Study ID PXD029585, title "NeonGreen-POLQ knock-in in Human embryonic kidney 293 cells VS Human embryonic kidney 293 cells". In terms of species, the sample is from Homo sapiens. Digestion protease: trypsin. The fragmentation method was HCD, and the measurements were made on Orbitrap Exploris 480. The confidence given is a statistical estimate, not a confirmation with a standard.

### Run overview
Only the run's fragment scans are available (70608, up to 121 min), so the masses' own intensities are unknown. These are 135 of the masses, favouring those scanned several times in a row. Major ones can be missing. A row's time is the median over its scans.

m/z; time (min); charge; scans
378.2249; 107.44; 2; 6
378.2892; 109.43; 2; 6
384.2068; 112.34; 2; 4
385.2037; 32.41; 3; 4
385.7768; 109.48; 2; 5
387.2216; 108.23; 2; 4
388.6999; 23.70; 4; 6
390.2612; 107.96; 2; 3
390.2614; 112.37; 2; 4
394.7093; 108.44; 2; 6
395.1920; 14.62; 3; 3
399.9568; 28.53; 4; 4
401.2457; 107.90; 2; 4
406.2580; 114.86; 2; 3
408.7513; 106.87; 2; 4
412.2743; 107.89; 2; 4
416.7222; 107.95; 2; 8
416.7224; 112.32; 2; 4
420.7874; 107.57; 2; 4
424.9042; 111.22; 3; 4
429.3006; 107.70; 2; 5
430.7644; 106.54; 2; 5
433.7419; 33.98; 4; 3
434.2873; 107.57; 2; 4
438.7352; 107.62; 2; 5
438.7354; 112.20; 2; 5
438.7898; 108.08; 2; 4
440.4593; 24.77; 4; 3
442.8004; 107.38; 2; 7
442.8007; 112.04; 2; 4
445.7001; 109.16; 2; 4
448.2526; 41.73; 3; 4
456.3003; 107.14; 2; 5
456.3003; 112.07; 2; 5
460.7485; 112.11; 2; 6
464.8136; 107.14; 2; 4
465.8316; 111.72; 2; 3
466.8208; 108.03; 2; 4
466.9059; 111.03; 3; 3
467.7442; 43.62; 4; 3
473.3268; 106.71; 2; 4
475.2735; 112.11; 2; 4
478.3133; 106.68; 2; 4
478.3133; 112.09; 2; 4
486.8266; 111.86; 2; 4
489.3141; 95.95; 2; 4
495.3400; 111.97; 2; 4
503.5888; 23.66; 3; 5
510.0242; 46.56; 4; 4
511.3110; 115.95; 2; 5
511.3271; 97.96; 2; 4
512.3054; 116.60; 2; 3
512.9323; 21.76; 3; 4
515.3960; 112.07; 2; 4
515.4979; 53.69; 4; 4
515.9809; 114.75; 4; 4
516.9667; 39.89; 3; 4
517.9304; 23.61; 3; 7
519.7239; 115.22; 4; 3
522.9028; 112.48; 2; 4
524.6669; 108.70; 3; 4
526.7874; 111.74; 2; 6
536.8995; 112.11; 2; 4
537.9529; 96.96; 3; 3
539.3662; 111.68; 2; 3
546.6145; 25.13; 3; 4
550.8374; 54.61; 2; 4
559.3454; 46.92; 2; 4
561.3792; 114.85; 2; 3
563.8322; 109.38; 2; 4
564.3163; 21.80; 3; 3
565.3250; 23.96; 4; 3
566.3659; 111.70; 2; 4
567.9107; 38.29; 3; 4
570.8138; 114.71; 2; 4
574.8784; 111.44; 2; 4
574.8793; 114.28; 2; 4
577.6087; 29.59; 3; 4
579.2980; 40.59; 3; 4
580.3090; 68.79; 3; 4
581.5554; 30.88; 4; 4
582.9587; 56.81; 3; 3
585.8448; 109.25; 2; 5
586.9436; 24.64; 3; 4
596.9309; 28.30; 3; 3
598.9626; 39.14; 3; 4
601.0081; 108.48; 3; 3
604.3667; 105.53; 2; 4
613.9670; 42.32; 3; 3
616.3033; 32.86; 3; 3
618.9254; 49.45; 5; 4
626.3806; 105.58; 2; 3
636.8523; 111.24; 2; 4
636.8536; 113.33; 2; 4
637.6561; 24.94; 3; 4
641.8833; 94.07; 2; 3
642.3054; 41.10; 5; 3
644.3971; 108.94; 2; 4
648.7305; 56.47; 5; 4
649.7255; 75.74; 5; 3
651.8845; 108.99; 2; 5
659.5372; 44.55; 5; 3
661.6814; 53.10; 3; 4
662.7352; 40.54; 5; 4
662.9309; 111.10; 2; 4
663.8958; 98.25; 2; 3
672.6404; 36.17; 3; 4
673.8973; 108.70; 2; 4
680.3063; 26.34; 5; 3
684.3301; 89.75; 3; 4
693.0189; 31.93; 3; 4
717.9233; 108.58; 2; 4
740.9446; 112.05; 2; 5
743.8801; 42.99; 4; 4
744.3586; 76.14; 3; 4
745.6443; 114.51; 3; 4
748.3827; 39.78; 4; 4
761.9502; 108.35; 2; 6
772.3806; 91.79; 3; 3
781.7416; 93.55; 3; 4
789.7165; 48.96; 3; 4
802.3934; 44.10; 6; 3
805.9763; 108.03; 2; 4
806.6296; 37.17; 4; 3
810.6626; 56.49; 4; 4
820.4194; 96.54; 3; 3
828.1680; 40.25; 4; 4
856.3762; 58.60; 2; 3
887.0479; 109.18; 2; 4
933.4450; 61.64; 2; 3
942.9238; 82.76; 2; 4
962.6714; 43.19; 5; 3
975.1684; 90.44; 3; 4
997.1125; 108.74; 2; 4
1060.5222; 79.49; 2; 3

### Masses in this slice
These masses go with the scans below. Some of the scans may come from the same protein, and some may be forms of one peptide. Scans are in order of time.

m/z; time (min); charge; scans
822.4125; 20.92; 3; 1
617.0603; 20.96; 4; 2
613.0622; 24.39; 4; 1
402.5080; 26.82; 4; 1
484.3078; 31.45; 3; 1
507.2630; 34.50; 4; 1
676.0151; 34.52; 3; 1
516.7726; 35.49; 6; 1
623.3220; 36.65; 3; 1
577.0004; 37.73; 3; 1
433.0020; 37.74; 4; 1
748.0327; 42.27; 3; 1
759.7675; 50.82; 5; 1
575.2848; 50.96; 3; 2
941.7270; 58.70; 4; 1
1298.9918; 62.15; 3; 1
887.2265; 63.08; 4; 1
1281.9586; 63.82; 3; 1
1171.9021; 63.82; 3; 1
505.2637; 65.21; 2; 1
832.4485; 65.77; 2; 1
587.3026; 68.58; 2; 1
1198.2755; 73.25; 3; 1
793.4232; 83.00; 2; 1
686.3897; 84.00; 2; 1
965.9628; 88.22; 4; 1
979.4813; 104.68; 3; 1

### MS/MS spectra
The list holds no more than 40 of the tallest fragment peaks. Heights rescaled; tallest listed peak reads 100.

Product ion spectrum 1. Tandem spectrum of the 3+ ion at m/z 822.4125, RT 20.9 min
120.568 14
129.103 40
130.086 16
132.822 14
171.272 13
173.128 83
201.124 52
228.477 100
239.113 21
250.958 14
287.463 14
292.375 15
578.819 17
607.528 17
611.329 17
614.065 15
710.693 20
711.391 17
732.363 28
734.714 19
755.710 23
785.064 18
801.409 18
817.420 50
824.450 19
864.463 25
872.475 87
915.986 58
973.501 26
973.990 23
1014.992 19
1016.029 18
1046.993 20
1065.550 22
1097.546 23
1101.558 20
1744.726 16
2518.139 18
Sequence: SLATM[Oxidation]DSPPHQKQPQRGEVSQK
Confidence in the match: fairly high, 90%
From: Mediator of DNA damage checkpoint protein 1 (MDC1, Q14676)
What each peak is: 872.475 y15^2, 173.128 a2, 915.986 y16^2, 201.124 b2, 129.103 y1-H2O, 973.501 y17^2, 755.710 y20^3, 1097.546 y19^2, 1065.550 y19-CH4SO^2, 130.086 y1-NH3

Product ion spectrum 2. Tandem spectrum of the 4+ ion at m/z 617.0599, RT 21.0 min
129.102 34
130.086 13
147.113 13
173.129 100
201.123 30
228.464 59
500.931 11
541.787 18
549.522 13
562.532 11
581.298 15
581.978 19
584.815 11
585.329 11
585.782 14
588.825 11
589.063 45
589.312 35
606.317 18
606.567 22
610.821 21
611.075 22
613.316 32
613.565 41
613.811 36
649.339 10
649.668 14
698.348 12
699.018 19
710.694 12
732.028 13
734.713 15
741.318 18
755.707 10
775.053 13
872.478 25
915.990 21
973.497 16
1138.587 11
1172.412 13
The same neutral mass as scan 1, in a different charge state and at about the same time. The peaks in common include scan 1's b2, y15^2, y16^2, y17^2 and y20^3.
Sequence: SLATM[Oxidation]DSPPHQKQPQRGEVSQK
Confidence in the match: fairly high, 90%
From: Mediator of DNA damage checkpoint protein 1 (MDC1, Q14676)
What each peak is: 173.129 a2, 129.102 y1-H2O, 201.123 b2, 872.478 y15^2, 915.990 y16^2, 581.978 y15^3, 973.497 y17^2, 649.668 y17^3+i, 130.086 y1-NH3, 147.113 y1, 732.028 y19^3, 698.348 y18^3, 1138.587 y10-H2O, 649.339 y17^3, 755.707 y20^3

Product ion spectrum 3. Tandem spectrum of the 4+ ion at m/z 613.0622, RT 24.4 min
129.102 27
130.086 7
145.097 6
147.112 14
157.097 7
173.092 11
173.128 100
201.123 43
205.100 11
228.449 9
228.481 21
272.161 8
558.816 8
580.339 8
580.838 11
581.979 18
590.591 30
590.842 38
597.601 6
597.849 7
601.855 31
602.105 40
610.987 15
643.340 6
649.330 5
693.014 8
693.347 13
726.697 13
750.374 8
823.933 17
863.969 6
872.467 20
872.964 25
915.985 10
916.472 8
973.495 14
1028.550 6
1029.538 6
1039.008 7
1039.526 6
Relative to scan 2, this peptide measures about 15.99 Da lighter. Recurring here: that scan's b2, y1, y15^2, y15^3, y16^2, y17^2 and y17^3. Moved by the same mass, divided by the ion's charge: that scan's y18^3 to 693.014, y19^3 to 726.697, y20^3 to 750.374.
Sequence: SLATMDSPPHQKQPQRGEVSQK
Confidence in the match: fairly high, 90%
From: Mediator of DNA damage checkpoint protein 1 (MDC1, Q14676)
What each peak is: 173.128 a2, 201.123 b2, 129.102 y1-H2O, 872.964 y15^2+i, 872.467 y15^2, 581.979 y15^3, 823.933 y14^2, 610.987 y16^3, 973.495 y17^2, 147.112 y1, 693.347 y18^3+i, 726.697 y19^3, 173.092 y3-NH3^2, 915.985 y16^2, 693.014 y18^3, 272.161 b3, 750.374 y20^3, 1039.008 y18^2, 130.086 y1-NH3, 1028.550 y9, 649.330 y17^3

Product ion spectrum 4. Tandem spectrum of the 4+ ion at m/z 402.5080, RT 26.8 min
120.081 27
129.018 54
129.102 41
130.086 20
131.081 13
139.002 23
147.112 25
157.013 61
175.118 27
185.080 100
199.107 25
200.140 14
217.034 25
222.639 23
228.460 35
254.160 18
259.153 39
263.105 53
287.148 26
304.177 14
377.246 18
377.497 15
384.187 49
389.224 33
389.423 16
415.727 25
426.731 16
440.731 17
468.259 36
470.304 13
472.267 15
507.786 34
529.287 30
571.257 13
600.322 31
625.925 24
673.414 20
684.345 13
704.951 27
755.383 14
Sequence: TPSAAAVRKPIVLKR
Confidence in the match: low, 60%
From: Sororin (CDCA5, Q96FF9), if the peptide is right
What each peak is: 175.118 y1, 704.951 y13^2, 199.107 b2, 625.925 y11^2, 377.246 y14^4, 377.497 y14^4+i, 200.140 y3-NH3^2, 470.304 y13^3

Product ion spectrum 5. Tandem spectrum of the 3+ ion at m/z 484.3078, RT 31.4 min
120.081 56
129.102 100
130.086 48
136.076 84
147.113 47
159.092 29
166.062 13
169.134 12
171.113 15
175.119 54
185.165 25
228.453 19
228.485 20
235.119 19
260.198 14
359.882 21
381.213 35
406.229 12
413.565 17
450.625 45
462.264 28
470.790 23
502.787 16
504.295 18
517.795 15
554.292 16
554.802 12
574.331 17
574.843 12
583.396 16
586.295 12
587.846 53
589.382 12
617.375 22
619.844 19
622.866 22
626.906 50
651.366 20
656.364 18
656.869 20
Sequence: TPSAAAVRKPIVLK
Confidence in the match: medium, 80%
From: Sororin (CDCA5, Q96FF9), if the peptide is right
What each peak is: 129.102 y1-H2O, 587.846 b12-NH3^2, 626.906 y12^2, 130.086 y1-NH3, 147.113 y1, 450.625 y13^3, 583.396 y11^2, 171.113 a2, 260.198 y2

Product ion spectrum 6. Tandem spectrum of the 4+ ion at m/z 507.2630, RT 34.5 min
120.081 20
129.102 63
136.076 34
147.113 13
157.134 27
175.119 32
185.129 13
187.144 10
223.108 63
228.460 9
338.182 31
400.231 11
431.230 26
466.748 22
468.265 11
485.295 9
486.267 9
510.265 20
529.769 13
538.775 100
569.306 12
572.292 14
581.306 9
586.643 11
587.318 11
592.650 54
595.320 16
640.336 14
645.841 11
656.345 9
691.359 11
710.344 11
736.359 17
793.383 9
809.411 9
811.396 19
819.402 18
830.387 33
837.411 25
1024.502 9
Sequence: SYSRLETLGSASTSTPGRR
Confidence in the match: high, 99%
From: Sororin (CDCA5, Q96FF9)
What each peak is: 538.775 y11^2, 223.108 a2, 592.650 y17^3, 136.076 immonium Y, 175.119 y1, 431.230 y8^2, 837.411 b7, 466.748 y9^2, 510.265 y10^2, 811.396 b16-NH3^2, 819.402 b7-H2O, 736.359 b6, 595.320 y12^2, 529.769 y11-H2O^2, 468.265 y4-NH3, 645.841 y13^2, 485.295 y4, 656.345 y6-NH3, 809.411 a7, 486.267 internal-SRLE

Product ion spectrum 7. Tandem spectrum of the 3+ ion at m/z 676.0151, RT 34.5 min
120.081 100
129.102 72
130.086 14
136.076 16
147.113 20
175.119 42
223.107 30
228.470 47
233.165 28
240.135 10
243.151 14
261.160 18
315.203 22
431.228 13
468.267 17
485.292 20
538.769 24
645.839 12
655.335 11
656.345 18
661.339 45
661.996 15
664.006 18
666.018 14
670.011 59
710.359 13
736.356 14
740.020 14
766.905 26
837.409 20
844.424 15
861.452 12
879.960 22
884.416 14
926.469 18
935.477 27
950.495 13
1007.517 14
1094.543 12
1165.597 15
Same neutral mass as scan 6, at another charge and at about the same time. Shared peaks include scan 6's b6, b7, y1, y4, y8^2, y11^2 and y13^2.
Sequence: SYSRLETLGSASTSTPGRR
Confidence in the match: high, 99%
From: Sororin (CDCA5, Q96FF9)
What each peak is: 670.011 p-H2O^3, 175.119 y1, 223.107 a2, 766.905 y15^2, 538.769 y11^2, 879.960 y17-NH3^2, 837.409 b7, 485.292 y4, 656.345 y6-NH3, 926.469 b18^2, 468.267 y4-NH3, 136.076 immonium Y, 844.424 y8-NH3, 1165.597 b11, 736.356 b6, 1007.517 b9, 243.151 y4^2, 710.359 y14^2, 950.495 b8, 431.228 y8^2, 1094.543 b10, 861.452 y8, 645.839 y13^2

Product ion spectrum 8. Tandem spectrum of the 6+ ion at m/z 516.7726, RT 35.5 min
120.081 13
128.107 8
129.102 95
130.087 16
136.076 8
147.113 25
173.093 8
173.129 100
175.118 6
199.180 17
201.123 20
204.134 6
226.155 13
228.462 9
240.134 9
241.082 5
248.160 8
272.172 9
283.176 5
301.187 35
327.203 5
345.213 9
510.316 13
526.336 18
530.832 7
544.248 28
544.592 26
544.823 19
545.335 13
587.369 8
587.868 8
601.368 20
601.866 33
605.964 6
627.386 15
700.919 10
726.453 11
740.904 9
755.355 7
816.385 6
Sequence: TVIIKEEEEDTAEKPGKEEDVVTPKPGK
Confidence in the match: fairly high, 90%
From: Mediator of DNA damage checkpoint protein 1 (MDC1, Q14676)
What each peak is: 173.129 a2, 129.102 y1-H2O, 301.187 y3, 147.113 y1, 201.123 b2, 526.336 y5, 130.087 y1-NH3, 627.386 y6, 726.453 y7, 740.904 y14^2, 204.134 y2, 283.176 y3-H2O, 327.203 internal-TPK

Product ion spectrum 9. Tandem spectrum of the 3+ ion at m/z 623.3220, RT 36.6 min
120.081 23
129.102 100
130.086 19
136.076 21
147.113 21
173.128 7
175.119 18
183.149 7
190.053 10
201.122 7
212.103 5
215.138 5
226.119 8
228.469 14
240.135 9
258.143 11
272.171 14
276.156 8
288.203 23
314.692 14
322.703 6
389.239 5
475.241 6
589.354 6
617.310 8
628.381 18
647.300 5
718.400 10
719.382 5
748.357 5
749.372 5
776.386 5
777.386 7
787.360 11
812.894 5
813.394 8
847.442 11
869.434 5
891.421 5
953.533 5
Sequence: LEDHEYKPLDPKDIR
Confidence in the match: fairly high, 90%
From: Calcium homeostasis endoplasmic reticulum protein (CHERP, Q8IWX8)
What each peak is: 288.203 y2, 136.076 immonium Y, 175.119 y1, 628.381 y5, 314.692 y5^2, 847.442 b14^2, 617.310 p-H2O^3, 953.533 y8, 869.434 y14-NH3^2, 215.138 a2
Likely co-fragmented peptide: KLNYEENKEESLLEK (3+), giving 147.113 y1, 276.156 y2, 389.239 y3, 589.354 y5, 718.400 y6, 891.421 b7

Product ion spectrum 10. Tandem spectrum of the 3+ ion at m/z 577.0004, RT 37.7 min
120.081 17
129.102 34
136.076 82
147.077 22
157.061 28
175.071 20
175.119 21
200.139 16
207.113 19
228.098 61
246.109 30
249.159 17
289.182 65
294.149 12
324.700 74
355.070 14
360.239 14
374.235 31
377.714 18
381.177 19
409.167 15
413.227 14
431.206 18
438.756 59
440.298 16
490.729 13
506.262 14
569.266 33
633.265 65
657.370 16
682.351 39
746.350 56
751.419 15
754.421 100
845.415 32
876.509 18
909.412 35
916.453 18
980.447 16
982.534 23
Sequence: RIVAHAVEVPAVQSPR
Confidence in the match: high, 99%
From: Sororin (CDCA5, Q96FF9)
What each peak is: 754.421 y7, 324.700 b6^2, 289.182 b5^2, 438.756 b8^2, 374.235 b7^2, 982.534 y9, 175.119 y1, 876.509 b8, 377.714 y7^2, 440.298 b4, 657.370 y6

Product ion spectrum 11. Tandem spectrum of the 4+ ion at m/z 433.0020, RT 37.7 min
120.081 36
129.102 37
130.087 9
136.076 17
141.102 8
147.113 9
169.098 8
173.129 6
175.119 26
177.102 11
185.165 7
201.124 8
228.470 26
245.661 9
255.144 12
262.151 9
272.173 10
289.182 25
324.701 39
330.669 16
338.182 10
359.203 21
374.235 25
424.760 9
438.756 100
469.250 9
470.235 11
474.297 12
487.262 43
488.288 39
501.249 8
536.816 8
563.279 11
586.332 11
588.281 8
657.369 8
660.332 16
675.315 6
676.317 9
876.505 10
Same neutral mass as scan 10, at another charge and at about the same time. Recurring here: scan 10's b5^2, b6^2, b7^2, b8, b8^2, y1 and y6.
Sequence: RIVAHAVEVPAVQSPR
Confidence in the match: high, 99%
From: Sororin (CDCA5, Q96FF9)
What each peak is: 438.756 b8^2, 487.262 y4, 488.288 b9^2, 324.701 b6^2, 175.119 y1, 374.235 b7^2, 289.182 b5^2, 359.203 y3, 255.144 y2-NH3, 470.235 y4-NH3, 586.332 y5, 272.173 y2, 876.505 b8, 469.250 y4-H2O, 169.098 internal-PA, 657.369 y6, 141.102 internal-PA-CO, 536.816 b10^2

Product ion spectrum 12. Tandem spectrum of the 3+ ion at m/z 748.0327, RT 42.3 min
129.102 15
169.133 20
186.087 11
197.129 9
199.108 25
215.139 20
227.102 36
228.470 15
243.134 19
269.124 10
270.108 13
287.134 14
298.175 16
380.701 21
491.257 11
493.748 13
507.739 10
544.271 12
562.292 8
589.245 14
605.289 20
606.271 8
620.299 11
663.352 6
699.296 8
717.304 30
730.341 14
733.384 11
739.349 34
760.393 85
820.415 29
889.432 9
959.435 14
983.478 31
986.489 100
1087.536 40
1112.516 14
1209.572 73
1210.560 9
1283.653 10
Sequence: LEPSTSTDQPVTPEPTSQATR
Confidence in the match: fairly high, 90%
From: Mediator of DNA damage checkpoint protein 1 (MDC1, Q14676)
What each peak is: 986.489 y9, 760.393 y7, 1087.536 y10, 227.102 internal-EP, 199.108 internal-TP, 380.701 y7^2, 215.139 a2, 169.133 internal-PV-CO, 243.134 b2, 298.175 internal-PVT, 589.245 internal-PSTSTD, 959.435 b9, 493.748 y9^2, 544.271 y10^2, 1283.653 y12, 197.129 internal-PV, 889.432 y8, 562.292 y5
Likely co-fragmented peptide: QGTPEYSLETSAGR (2+), giving 186.087 b2, 287.134 b3, 491.257 y5, 620.299 y6, 733.384 y7, 820.415 y8, 983.478 y9, 1112.516 y10, 1209.572 y11

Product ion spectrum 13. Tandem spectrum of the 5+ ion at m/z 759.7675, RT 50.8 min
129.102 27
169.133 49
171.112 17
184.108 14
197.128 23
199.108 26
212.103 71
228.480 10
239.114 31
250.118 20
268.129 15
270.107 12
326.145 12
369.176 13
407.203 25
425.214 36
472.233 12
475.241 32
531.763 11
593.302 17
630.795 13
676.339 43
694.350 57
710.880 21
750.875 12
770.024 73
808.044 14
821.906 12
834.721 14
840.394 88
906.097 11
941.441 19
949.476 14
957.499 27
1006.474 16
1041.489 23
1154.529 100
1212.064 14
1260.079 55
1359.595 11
Sequence: THSVPATPTSTPVPNPEAESSSKEGELDARDLEMSK
Confidence in the match: fairly high, 90%
From: Sororin (CDCA5, Q96FF9)
What each peak is: 1154.529 y21^2, 840.394 y23^3, 770.024 y21^3, 212.103 internal-PN, 694.350 b7, 1260.079 y23^2, 169.133 internal-VP-CO, 676.339 b7-H2O, 425.214 b4, 475.241 y8^2, 239.114 b2, 129.102 y1-H2O, 199.108 internal-TP, 407.203 b4-H2O, 1041.489 y19^2, 197.128 internal-VP, 941.441 y17^2, 171.112 internal-TP-CO, 593.302 b6, 184.108 internal-PN-CO, 949.476 y8, 808.044 y22^3, 326.145 b3, 531.763 b11-H2O^2

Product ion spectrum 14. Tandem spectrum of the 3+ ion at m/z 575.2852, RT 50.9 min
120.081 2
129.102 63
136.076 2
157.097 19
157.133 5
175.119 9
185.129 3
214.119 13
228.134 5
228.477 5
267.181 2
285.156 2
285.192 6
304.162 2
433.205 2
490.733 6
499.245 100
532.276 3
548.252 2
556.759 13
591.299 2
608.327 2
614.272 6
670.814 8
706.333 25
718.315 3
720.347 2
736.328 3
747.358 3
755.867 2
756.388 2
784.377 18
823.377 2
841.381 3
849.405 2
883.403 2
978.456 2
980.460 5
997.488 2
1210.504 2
Sequence: GVGVALDDPYENYRR
Confidence in the match: high, 99%
From: Calcium homeostasis endoplasmic reticulum protein (CHERP, Q8IWX8)
What each peak is: 499.245 y7^2, 129.102 a2, 706.333 y11^2, 157.097 b2, 784.377 y13^2, 214.119 b3, 556.759 y8^2, 175.119 y1, 670.814 y10^2, 490.733 y7-NH3^2, 614.272 y9^2, 228.134 internal-GVA, 157.133 internal-AL-CO, 980.460 y7-NH3, 185.129 internal-AL, 747.358 y12-NH3^2, 823.377 internal-PYENYR, 883.403 y6-NH3, 720.347 y5-NH3, 997.488 y7, 1210.504 y9-NH3, 591.299 y4-NH3, 136.076 immonium Y, 755.867 y12^2, 608.327 y4

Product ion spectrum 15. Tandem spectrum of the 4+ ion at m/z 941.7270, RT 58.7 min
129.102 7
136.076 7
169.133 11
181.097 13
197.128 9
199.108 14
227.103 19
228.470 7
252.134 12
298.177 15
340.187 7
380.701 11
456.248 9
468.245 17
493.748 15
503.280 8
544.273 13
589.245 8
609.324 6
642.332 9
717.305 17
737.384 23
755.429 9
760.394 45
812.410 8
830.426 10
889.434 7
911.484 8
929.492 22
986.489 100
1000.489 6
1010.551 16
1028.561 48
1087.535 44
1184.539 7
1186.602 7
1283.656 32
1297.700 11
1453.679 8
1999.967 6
Sequence: SSVKTPETVVPTAPELQPSTSTDQPVTPEPTSQATR
Confidence in the match: fairly high, 90%
From: Mediator of DNA damage checkpoint protein 1 (MDC1, Q14676)
What each peak is: 986.489 y9, 1028.561 b10, 760.394 y7, 1087.535 y10, 1283.656 y12, 929.492 b9, 227.103 internal-PE, 468.245 internal-PELQ, 1010.551 b10-H2O, 493.748 y9^2, 298.177 internal-VPT, 199.108 internal-TP, 544.273 y10^2, 181.097 internal-TP-H2O, 380.701 y7^2, 169.133 internal-VP-CO, 1297.700 b13, 830.426 b8, 642.332 y12^2, 197.128 internal-VP, 456.248 b9-H2O^2, 812.410 b8-H2O, 911.484 b9-H2O, 589.245 internal-PSTSTD, 503.280 b5, 1186.602 y11, 340.187 internal-PEL, 889.434 y8, 1999.967 y19, 1000.489 y19^2, 609.324 internal-PTAPEL

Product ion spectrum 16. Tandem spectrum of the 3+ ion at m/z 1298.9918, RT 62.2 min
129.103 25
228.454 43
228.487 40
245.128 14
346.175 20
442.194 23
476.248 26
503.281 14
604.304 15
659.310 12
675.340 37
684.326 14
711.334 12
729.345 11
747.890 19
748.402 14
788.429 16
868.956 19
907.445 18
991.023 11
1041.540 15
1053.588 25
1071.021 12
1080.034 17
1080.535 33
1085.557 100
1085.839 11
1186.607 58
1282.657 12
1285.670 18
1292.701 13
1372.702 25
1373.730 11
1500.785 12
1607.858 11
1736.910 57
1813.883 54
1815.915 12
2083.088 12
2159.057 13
Sequence: SSVKTPKPVEPAASDLEPFTPTDQSVTPEAIAQGGQSK
Confidence in the match: fairly high, 90%
From: Mediator of DNA damage checkpoint protein 1 (MDC1, Q14676)
What each peak is: 1085.557 y11, 1186.607 y12, 1736.910 b17, 1813.883 y18, 675.340 y7, 1080.535 y21^2+i, 476.248 y5, 1053.588 b10, 129.103 y1-H2O, 1372.702 y14, 442.194 internal-PTDQ, 346.175 internal-PFT, 868.956 b17^2, 747.890 b15^2, 1285.670 y13, 907.445 y18^2, 1080.034 y21^2, 788.429 y8, 604.304 y6, 1041.540 b20^2, 503.281 b5, 245.128 internal-PF, 2159.057 y21, 1292.701 b13, 1071.021 y21-H2O^2, 1607.858 b16, 991.023 b19^2

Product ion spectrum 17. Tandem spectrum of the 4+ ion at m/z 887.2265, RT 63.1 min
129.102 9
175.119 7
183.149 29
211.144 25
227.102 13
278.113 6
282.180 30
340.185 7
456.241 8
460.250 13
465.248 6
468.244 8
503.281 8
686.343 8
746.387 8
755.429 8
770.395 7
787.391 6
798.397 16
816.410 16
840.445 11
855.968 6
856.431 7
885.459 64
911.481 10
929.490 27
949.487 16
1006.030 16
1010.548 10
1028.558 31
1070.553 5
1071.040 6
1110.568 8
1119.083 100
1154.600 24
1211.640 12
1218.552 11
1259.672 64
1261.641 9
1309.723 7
Sequence: SSVKTPESIVPIAPELQPSTSRNQLVTPEPTSR
Confidence in the match: fairly high, 90%
From: Mediator of DNA damage checkpoint protein 1 (MDC1, Q14676)
What each peak is: 1119.083 y20^2, 885.459 y16^2, 1259.672 y23^2, 1028.558 b10, 282.180 internal-PIA, 183.149 internal-PI-CO, 929.490 b9, 211.144 internal-PI, 1154.600 y21^2, 816.410 b8, 949.487 y17^2, 798.397 b8-H2O, 1006.030 y18^2, 227.102 internal-PE, 460.250 y4, 1010.548 b10-H2O, 911.481 b9-H2O, 503.281 b5, 468.244 internal-PELQ, 746.387 y20^3, 686.343 y6, 1110.568 y10-NH3, 456.241 b9-H2O^2, 340.185 internal-PEL, 1309.723 b13, 175.119 y1, 787.391 y7, 465.248 b9^2, 1070.553 y19^2

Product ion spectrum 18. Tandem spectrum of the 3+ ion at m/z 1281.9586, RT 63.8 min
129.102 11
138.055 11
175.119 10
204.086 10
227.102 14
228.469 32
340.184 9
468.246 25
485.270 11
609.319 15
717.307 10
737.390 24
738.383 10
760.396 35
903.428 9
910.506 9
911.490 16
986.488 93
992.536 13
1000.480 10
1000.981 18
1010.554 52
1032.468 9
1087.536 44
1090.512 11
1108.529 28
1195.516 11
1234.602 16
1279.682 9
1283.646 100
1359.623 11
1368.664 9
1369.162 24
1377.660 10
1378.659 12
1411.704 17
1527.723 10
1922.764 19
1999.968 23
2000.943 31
Sequence: SSVKT[Phospho]PETVVPTAPELQPSTSTDQPVTPEPTSQATR
Confidence in the match: very low, 35%
Competing matches: S[Phospho]SVKTPETVVPTAPELQPSTSTDQPVTPEPTSQATR, very low, 25%; SS[Phospho]VKTPETVVPTAPELQPSTSTDQPVTPEPTSQATR, very low, 20%; SSVKTPET[Phospho]VVPTAPELQPSTSTDQPVTPEPTSQATR, very low, 5%
From: Mediator of DNA damage checkpoint protein 1 (MDC1, Q14676)
What each peak is (top candidate): 1283.646 y12, 986.488 y9, 1010.554 b10-H3PO4, 1087.536 y10, 760.396 y7, 1108.529 b10, 468.246 internal-PELQ, 1369.162 y26^2+i, 1999.968 y19, 1000.981 y19^2+i, 1411.704 y13, 911.490 b9-H3PO4, 609.319 internal-PTAPEL, 227.102 internal-PE, 1378.659 b13+i, 1090.512 b10-H2O, 485.270 b5-H3PO4, 1377.660 b13, 1000.480 y19^2, 175.119 y1, 1279.682 b13-H3PO4, 1368.664 y26^2, 340.184 internal-PEL

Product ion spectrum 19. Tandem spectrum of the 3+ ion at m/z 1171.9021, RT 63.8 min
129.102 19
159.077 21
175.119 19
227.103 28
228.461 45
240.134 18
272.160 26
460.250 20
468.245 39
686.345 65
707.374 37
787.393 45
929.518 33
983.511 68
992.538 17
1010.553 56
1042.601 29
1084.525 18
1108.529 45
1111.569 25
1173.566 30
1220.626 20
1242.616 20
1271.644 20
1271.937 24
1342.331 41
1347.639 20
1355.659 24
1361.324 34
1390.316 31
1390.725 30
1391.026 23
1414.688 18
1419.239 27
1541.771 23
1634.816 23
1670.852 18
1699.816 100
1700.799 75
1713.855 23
Sequence: S[Phospho]SVKTPETVVPAAPELQPSTSTDQPVTPEPTSR
Confidence in the match: very low, 35%
Competing matches: SSVKT[Phospho]PETVVPAAPELQPSTSTDQPVTPEPTSR, very low, 30%; SS[Phospho]VKTPETVVPAAPELQPSTSTDQPVTPEPTSR, very low, 15%; SSVKTPET[Phospho]VVPAAPELQPSTSTDQPVTPEPTSR, very low, 5%
From: Mediator of DNA damage checkpoint protein 1 (MDC1, Q14676)
What each peak is (top candidate): 1699.816 y16, 983.511 y9, 686.345 y6, 1010.553 b10-H3PO4, 787.393 y7, 1108.529 b10, 468.245 internal-PELQ, 1111.569 y10, 1355.659 b26-NH3^2, 1347.639 b13, 460.250 y4, 175.119 y1, 1414.688 y13, 240.134 internal-PAA

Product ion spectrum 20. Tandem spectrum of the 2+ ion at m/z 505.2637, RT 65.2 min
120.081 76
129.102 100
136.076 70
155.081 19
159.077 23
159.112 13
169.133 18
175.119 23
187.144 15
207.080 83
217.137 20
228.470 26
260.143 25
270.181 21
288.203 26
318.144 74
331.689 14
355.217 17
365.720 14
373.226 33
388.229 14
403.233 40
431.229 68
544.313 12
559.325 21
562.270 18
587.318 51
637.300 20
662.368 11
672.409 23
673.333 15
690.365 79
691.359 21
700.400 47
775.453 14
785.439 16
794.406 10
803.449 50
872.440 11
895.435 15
Sequence: MKLPGYLMG
Confidence in the match: high, 99%
From: Oligosaccharyltransferase complex subunit OSTC (OSTC, Q9NRP0)
What each peak is: 207.080 y2, 690.365 b6, 318.144 internal-PGY, 136.076 immonium Y, 431.229 y8-NH3^2, 803.449 b7, 373.226 b3, 260.143 b2, 637.300 y6, 562.270 internal-PGYLM, 355.217 b3-H2O, 785.439 b7-H2O, 673.333 b6-NH3, 775.453 a7, 662.368 a6

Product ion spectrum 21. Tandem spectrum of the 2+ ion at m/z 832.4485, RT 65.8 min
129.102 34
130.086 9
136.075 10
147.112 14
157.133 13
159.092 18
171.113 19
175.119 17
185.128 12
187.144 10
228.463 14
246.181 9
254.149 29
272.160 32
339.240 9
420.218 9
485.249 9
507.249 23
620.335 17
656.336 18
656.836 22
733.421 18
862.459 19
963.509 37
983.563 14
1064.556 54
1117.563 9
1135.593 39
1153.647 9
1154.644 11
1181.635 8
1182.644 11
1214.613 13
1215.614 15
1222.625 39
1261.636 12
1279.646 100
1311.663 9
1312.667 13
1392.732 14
Sequence: IGTLGSATTELLSGSTR
Confidence in the match: high, 99%
From: Zinc finger protein 106 (ZNF106, Q9H2Y7)
What each peak is: 1279.646 y13, 1064.556 y10, 1222.625 y12, 1135.593 y11, 963.509 y9, 272.160 b3, 254.149 b3-H2O, 507.249 y5, 862.459 y8, 171.113 b2, 733.421 y7, 175.119 y1, 620.335 y6, 1392.732 y14, 1261.636 y13-H2O, 420.218 y4

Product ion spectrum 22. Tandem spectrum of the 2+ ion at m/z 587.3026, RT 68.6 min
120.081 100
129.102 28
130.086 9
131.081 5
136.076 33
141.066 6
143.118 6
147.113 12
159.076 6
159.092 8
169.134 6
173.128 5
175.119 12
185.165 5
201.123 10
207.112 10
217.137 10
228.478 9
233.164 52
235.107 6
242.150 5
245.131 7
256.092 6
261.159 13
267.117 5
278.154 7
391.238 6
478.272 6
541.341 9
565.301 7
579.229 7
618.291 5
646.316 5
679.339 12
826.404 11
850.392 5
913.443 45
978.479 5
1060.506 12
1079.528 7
Sequence: LFSFNSSLMK
Confidence in the match: high, 99%
From: Zinc finger protein 773 (ZNF773, Q6PK81) (or a close relative)
What each peak is: 120.081 immonium F, 233.164 a2, 913.443 y8, 129.102 y1-H2O, 261.159 b2, 147.113 y1, 679.339 y6, 1060.506 y9, 826.404 y7, 217.137 internal-LM-CO, 207.112 internal-FS-CO, 201.123 internal-SL, 130.086 y1-NH3, 565.301 y5, 278.154 y2, 245.131 internal-LM, 478.272 y4, 391.238 y3, 235.107 internal-FS, 173.128 internal-SL-CO

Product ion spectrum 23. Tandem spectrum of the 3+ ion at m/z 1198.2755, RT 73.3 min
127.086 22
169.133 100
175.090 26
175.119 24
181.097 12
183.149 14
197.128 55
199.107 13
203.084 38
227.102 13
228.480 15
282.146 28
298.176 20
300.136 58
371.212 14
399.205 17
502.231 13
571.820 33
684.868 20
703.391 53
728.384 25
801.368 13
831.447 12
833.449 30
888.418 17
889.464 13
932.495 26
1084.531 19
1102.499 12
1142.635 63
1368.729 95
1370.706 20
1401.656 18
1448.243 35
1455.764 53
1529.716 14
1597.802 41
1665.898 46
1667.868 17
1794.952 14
Sequence: AMPVPTTPEFQSPVTTDQPISPEPITQPSCIKR
Confidence in the match: fairly high, 90%
From: Mediator of DNA damage checkpoint protein 1 (MDC1, Q14676)
What each peak is: 169.133 internal-PV-CO, 1368.729 y12, 1142.635 y10, 300.136 b3, 197.128 internal-PV, 1455.764 y13, 703.391 y6, 1665.898 y15, 1597.802 y29^2, 203.084 b2, 1448.243 y26^2, 571.820 y10^2, 833.449 y15^2, 175.090 a2, 932.495 y8, 728.384 y13^2, 175.119 y1, 684.868 y12^2, 298.176 internal-VPT, 399.205 b4, 371.212 a4, 227.102 internal-PE, 502.231 internal-PEFQ, 199.107 internal-PT, 831.447 y7, 181.097 internal-PT-H2O

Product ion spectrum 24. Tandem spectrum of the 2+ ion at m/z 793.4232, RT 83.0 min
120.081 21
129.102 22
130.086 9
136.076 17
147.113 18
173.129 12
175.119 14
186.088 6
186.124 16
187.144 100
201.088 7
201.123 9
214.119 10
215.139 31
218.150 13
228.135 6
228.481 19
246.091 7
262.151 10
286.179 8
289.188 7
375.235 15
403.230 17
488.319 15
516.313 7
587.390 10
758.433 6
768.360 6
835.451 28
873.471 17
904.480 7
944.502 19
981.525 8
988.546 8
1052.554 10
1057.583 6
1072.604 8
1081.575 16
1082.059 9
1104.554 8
Sequence: NVNWEQVIQQVTK
Confidence in the match: fairly high, 90%
From: Zinc finger protein 106 (ZNF106, Q9H2Y7)
What each peak is: 129.102 y1-H2O, 147.113 y1, 186.124 a2, 214.119 b2, 130.086 y1-NH3, 1072.604 y9

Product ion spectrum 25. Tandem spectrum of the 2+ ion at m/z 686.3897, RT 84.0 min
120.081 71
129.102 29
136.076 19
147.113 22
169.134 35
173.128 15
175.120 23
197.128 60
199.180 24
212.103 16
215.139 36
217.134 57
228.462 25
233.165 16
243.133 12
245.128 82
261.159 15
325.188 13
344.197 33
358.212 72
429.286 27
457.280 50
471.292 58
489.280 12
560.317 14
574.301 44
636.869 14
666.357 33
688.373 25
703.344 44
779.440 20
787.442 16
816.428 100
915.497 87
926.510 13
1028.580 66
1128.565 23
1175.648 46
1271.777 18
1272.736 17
Sequence: VPFLVLECPNLK
Confidence in the match: high, 99%
From: Oligosaccharyltransferase complex subunit OSTC (OSTC, Q9NRP0)
What each peak is: 816.428 y7, 915.497 y8, 245.128 internal-PF, 358.212 internal-PFL, 120.081 immonium F, 1028.580 y9, 197.128 b2, 471.292 y4, 217.134 internal-PF-CO, 457.280 b4, 1175.648 y10, 703.344 y6, 574.301 y5, 215.139 internal-LE-CO, 169.134 a2, 344.197 b3, 129.102 y1-H2O, 429.286 a4, 147.113 y1, 212.103 internal-PN, 233.165 internal-FL-CO, 261.159 internal-FL, 325.188 internal-PNL, 243.133 internal-LE

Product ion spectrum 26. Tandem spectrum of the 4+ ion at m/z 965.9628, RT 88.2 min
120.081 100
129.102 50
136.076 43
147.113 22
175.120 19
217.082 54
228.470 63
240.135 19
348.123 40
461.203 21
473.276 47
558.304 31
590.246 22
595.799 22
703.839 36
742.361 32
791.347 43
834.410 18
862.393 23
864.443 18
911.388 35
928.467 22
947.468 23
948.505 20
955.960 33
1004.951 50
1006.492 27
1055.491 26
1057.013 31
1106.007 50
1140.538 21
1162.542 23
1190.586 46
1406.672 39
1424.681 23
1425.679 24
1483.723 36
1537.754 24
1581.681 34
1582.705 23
Sequence: SEMIEKPLFDFSLITTGIQEPQTDETRNS[Phospho]PTQK
Confidence in the match: medium, 75%
Competing matches: SEMIEKPLFDFSLITTGIQEPQTDET[Phospho]RNSPTQK, very low, 5%; SEMIEKPLFDFSLITTGIQEPQT[Phospho]DETRNSPTQK, very low, 5%
From: Zinc finger protein 106 (ZNF106, Q9H2Y7)
What each peak is (top candidate): 120.081 immonium F, 217.082 b2, 1004.951 y17^2, 129.102 y1-H2O, 1106.007 y19^2, 473.276 y4, 1190.586 b10, 791.347 y13^2, 348.123 b3, 1406.672 b12-H2O, 1483.723 y13-H3PO4, 703.839 b12-H2O^2, 911.388 y15-NH3^2, 1581.681 y13, 955.960 y17-H3PO4^2, 742.361 y13-H3PO4^2, 1057.013 y19-H3PO4^2, 1006.492 y18-H3PO4^2, 1055.491 y18^2, 1425.679 b25^2, 1537.754 b13, 1424.681 b12, 1162.542 y20^2, 928.467 b8, 147.113 y1, 595.799 b10^2, 590.246 b5, 461.203 b4

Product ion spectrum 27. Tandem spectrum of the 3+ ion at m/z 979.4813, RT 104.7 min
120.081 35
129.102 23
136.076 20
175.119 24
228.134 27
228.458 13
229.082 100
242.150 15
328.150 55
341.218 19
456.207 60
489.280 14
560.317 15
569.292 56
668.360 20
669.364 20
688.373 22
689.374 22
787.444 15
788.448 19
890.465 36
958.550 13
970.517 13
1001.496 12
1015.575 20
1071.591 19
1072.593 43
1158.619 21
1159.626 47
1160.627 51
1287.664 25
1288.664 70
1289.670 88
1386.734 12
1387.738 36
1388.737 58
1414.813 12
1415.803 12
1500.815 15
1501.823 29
Sequence: LLEETQLDMNEFDNLLQPIIDTCTK
Confidence in the match: low, 60%
From: Calcium homeostasis endoplasmic reticulum protein (CHERP, Q8IWX8), if the peptide is right
What each peak is: 890.465 y8, 120.081 immonium F, 129.102 y1-H2O, 1001.496 y9-NH3

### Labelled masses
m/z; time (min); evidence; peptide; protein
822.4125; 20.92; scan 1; SLATM[Oxidation]DSPPHQKQPQRGEVSQK; MDC1
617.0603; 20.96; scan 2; SLATM[Oxidation]DSPPHQKQPQRGEVSQK; MDC1
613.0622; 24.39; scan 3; SLATMDSPPHQKQPQRGEVSQK; MDC1
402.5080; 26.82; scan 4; TPSAAAVRKPIVLKR (uncertain); CDCA5, if the peptide is right
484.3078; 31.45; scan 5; TPSAAAVRKPIVLK (uncertain); CDCA5, if the peptide is right
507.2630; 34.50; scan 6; SYSRLETLGSASTSTPGRR; CDCA5
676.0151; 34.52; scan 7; SYSRLETLGSASTSTPGRR; CDCA5
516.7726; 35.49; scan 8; TVIIKEEEEDTAEKPGKEEDVVTPKPGK; MDC1
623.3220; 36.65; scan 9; LEDHEYKPLDPKDIR; CHERP
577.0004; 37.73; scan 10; RIVAHAVEVPAVQSPR; CDCA5
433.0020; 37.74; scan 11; RIVAHAVEVPAVQSPR; CDCA5
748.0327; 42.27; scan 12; LEPSTSTDQPVTPEPTSQATR; MDC1
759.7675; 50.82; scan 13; THSVPATPTSTPVPNPEAESSSKEGELDARDLEMSK; CDCA5
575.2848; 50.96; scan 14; GVGVALDDPYENYRR; CHERP
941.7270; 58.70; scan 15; SSVKTPETVVPTAPELQPSTSTDQPVTPEPTSQATR; MDC1
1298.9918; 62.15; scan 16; SSVKTPKPVEPAASDLEPFTPTDQSVTPEAIAQGGQSK; MDC1
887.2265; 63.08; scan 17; SSVKTPESIVPIAPELQPSTSRNQLVTPEPTSR; MDC1
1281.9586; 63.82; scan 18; SSVKT[Phospho]PETVVPTAPELQPSTSTDQPVTPEPTSQATR (site uncertain); MDC1
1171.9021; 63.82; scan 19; S[Phospho]SVKTPETVVPAAPELQPSTSTDQPVTPEPTSR (site uncertain); MDC1
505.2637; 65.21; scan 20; MKLPGYLMG; OSTC
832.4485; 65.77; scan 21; IGTLGSATTELLSGSTR; ZNF106
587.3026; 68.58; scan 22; LFSFNSSLMK; ZNF773 (or a close relative)
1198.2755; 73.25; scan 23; AMPVPTTPEFQSPVTTDQPISPEPITQPSCIKR; MDC1
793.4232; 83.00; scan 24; NVNWEQVIQQVTK; ZNF106
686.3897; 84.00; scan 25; VPFLVLECPNLK; OSTC
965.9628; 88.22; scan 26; SEMIEKPLFDFSLITTGIQEPQTDETRNS[Phospho]PTQK (site uncertain); ZNF106
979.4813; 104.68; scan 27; LLEETQLDMNEFDNLLQPIIDTCTK (uncertain); CHERP, if the peptide is right

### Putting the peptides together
- Scans 1, 2, 3, 8, 12, 15, 16, 17, 18, 19 and 23: 8 peptides of Mediator of DNA damage checkpoint protein 1 (MDC1, Q14676). These scans cover residues 1414-1434, 1440-1475, 1522-1554, 1563-1595, 1645-1682, 1691-1723 and 1814-1863 of its 2089 residues.
- Scans 6, 7, 10, 11 and 13: 3 peptides of Sororin (CDCA5, Q96FF9). These scans cover residues 62-77, 105-140 and 145-163 of its 252 residues. Scans 4 and 5 may belong here too.
- Scans 9 and 14: 2 peptides of Calcium homeostasis endoplasmic reticulum protein (CHERP, Q8IWX8). These scans cover residues 661-675 and 885-899 of its 916 residues. Scan 27 may belong here too.
- Scans 20 and 25: 2 peptides of Oligosaccharyltransferase complex subunit OSTC (OSTC, Q9NRP0). These scans cover residues 7-18 and 141-149 of its 149 residues.
- Scans 21, 24 and 26: 3 peptides of Zinc finger protein 106 (ZNF106, Q9H2Y7). These scans cover residues 372-404, 604-620 and 788-800 of its 1883 residues.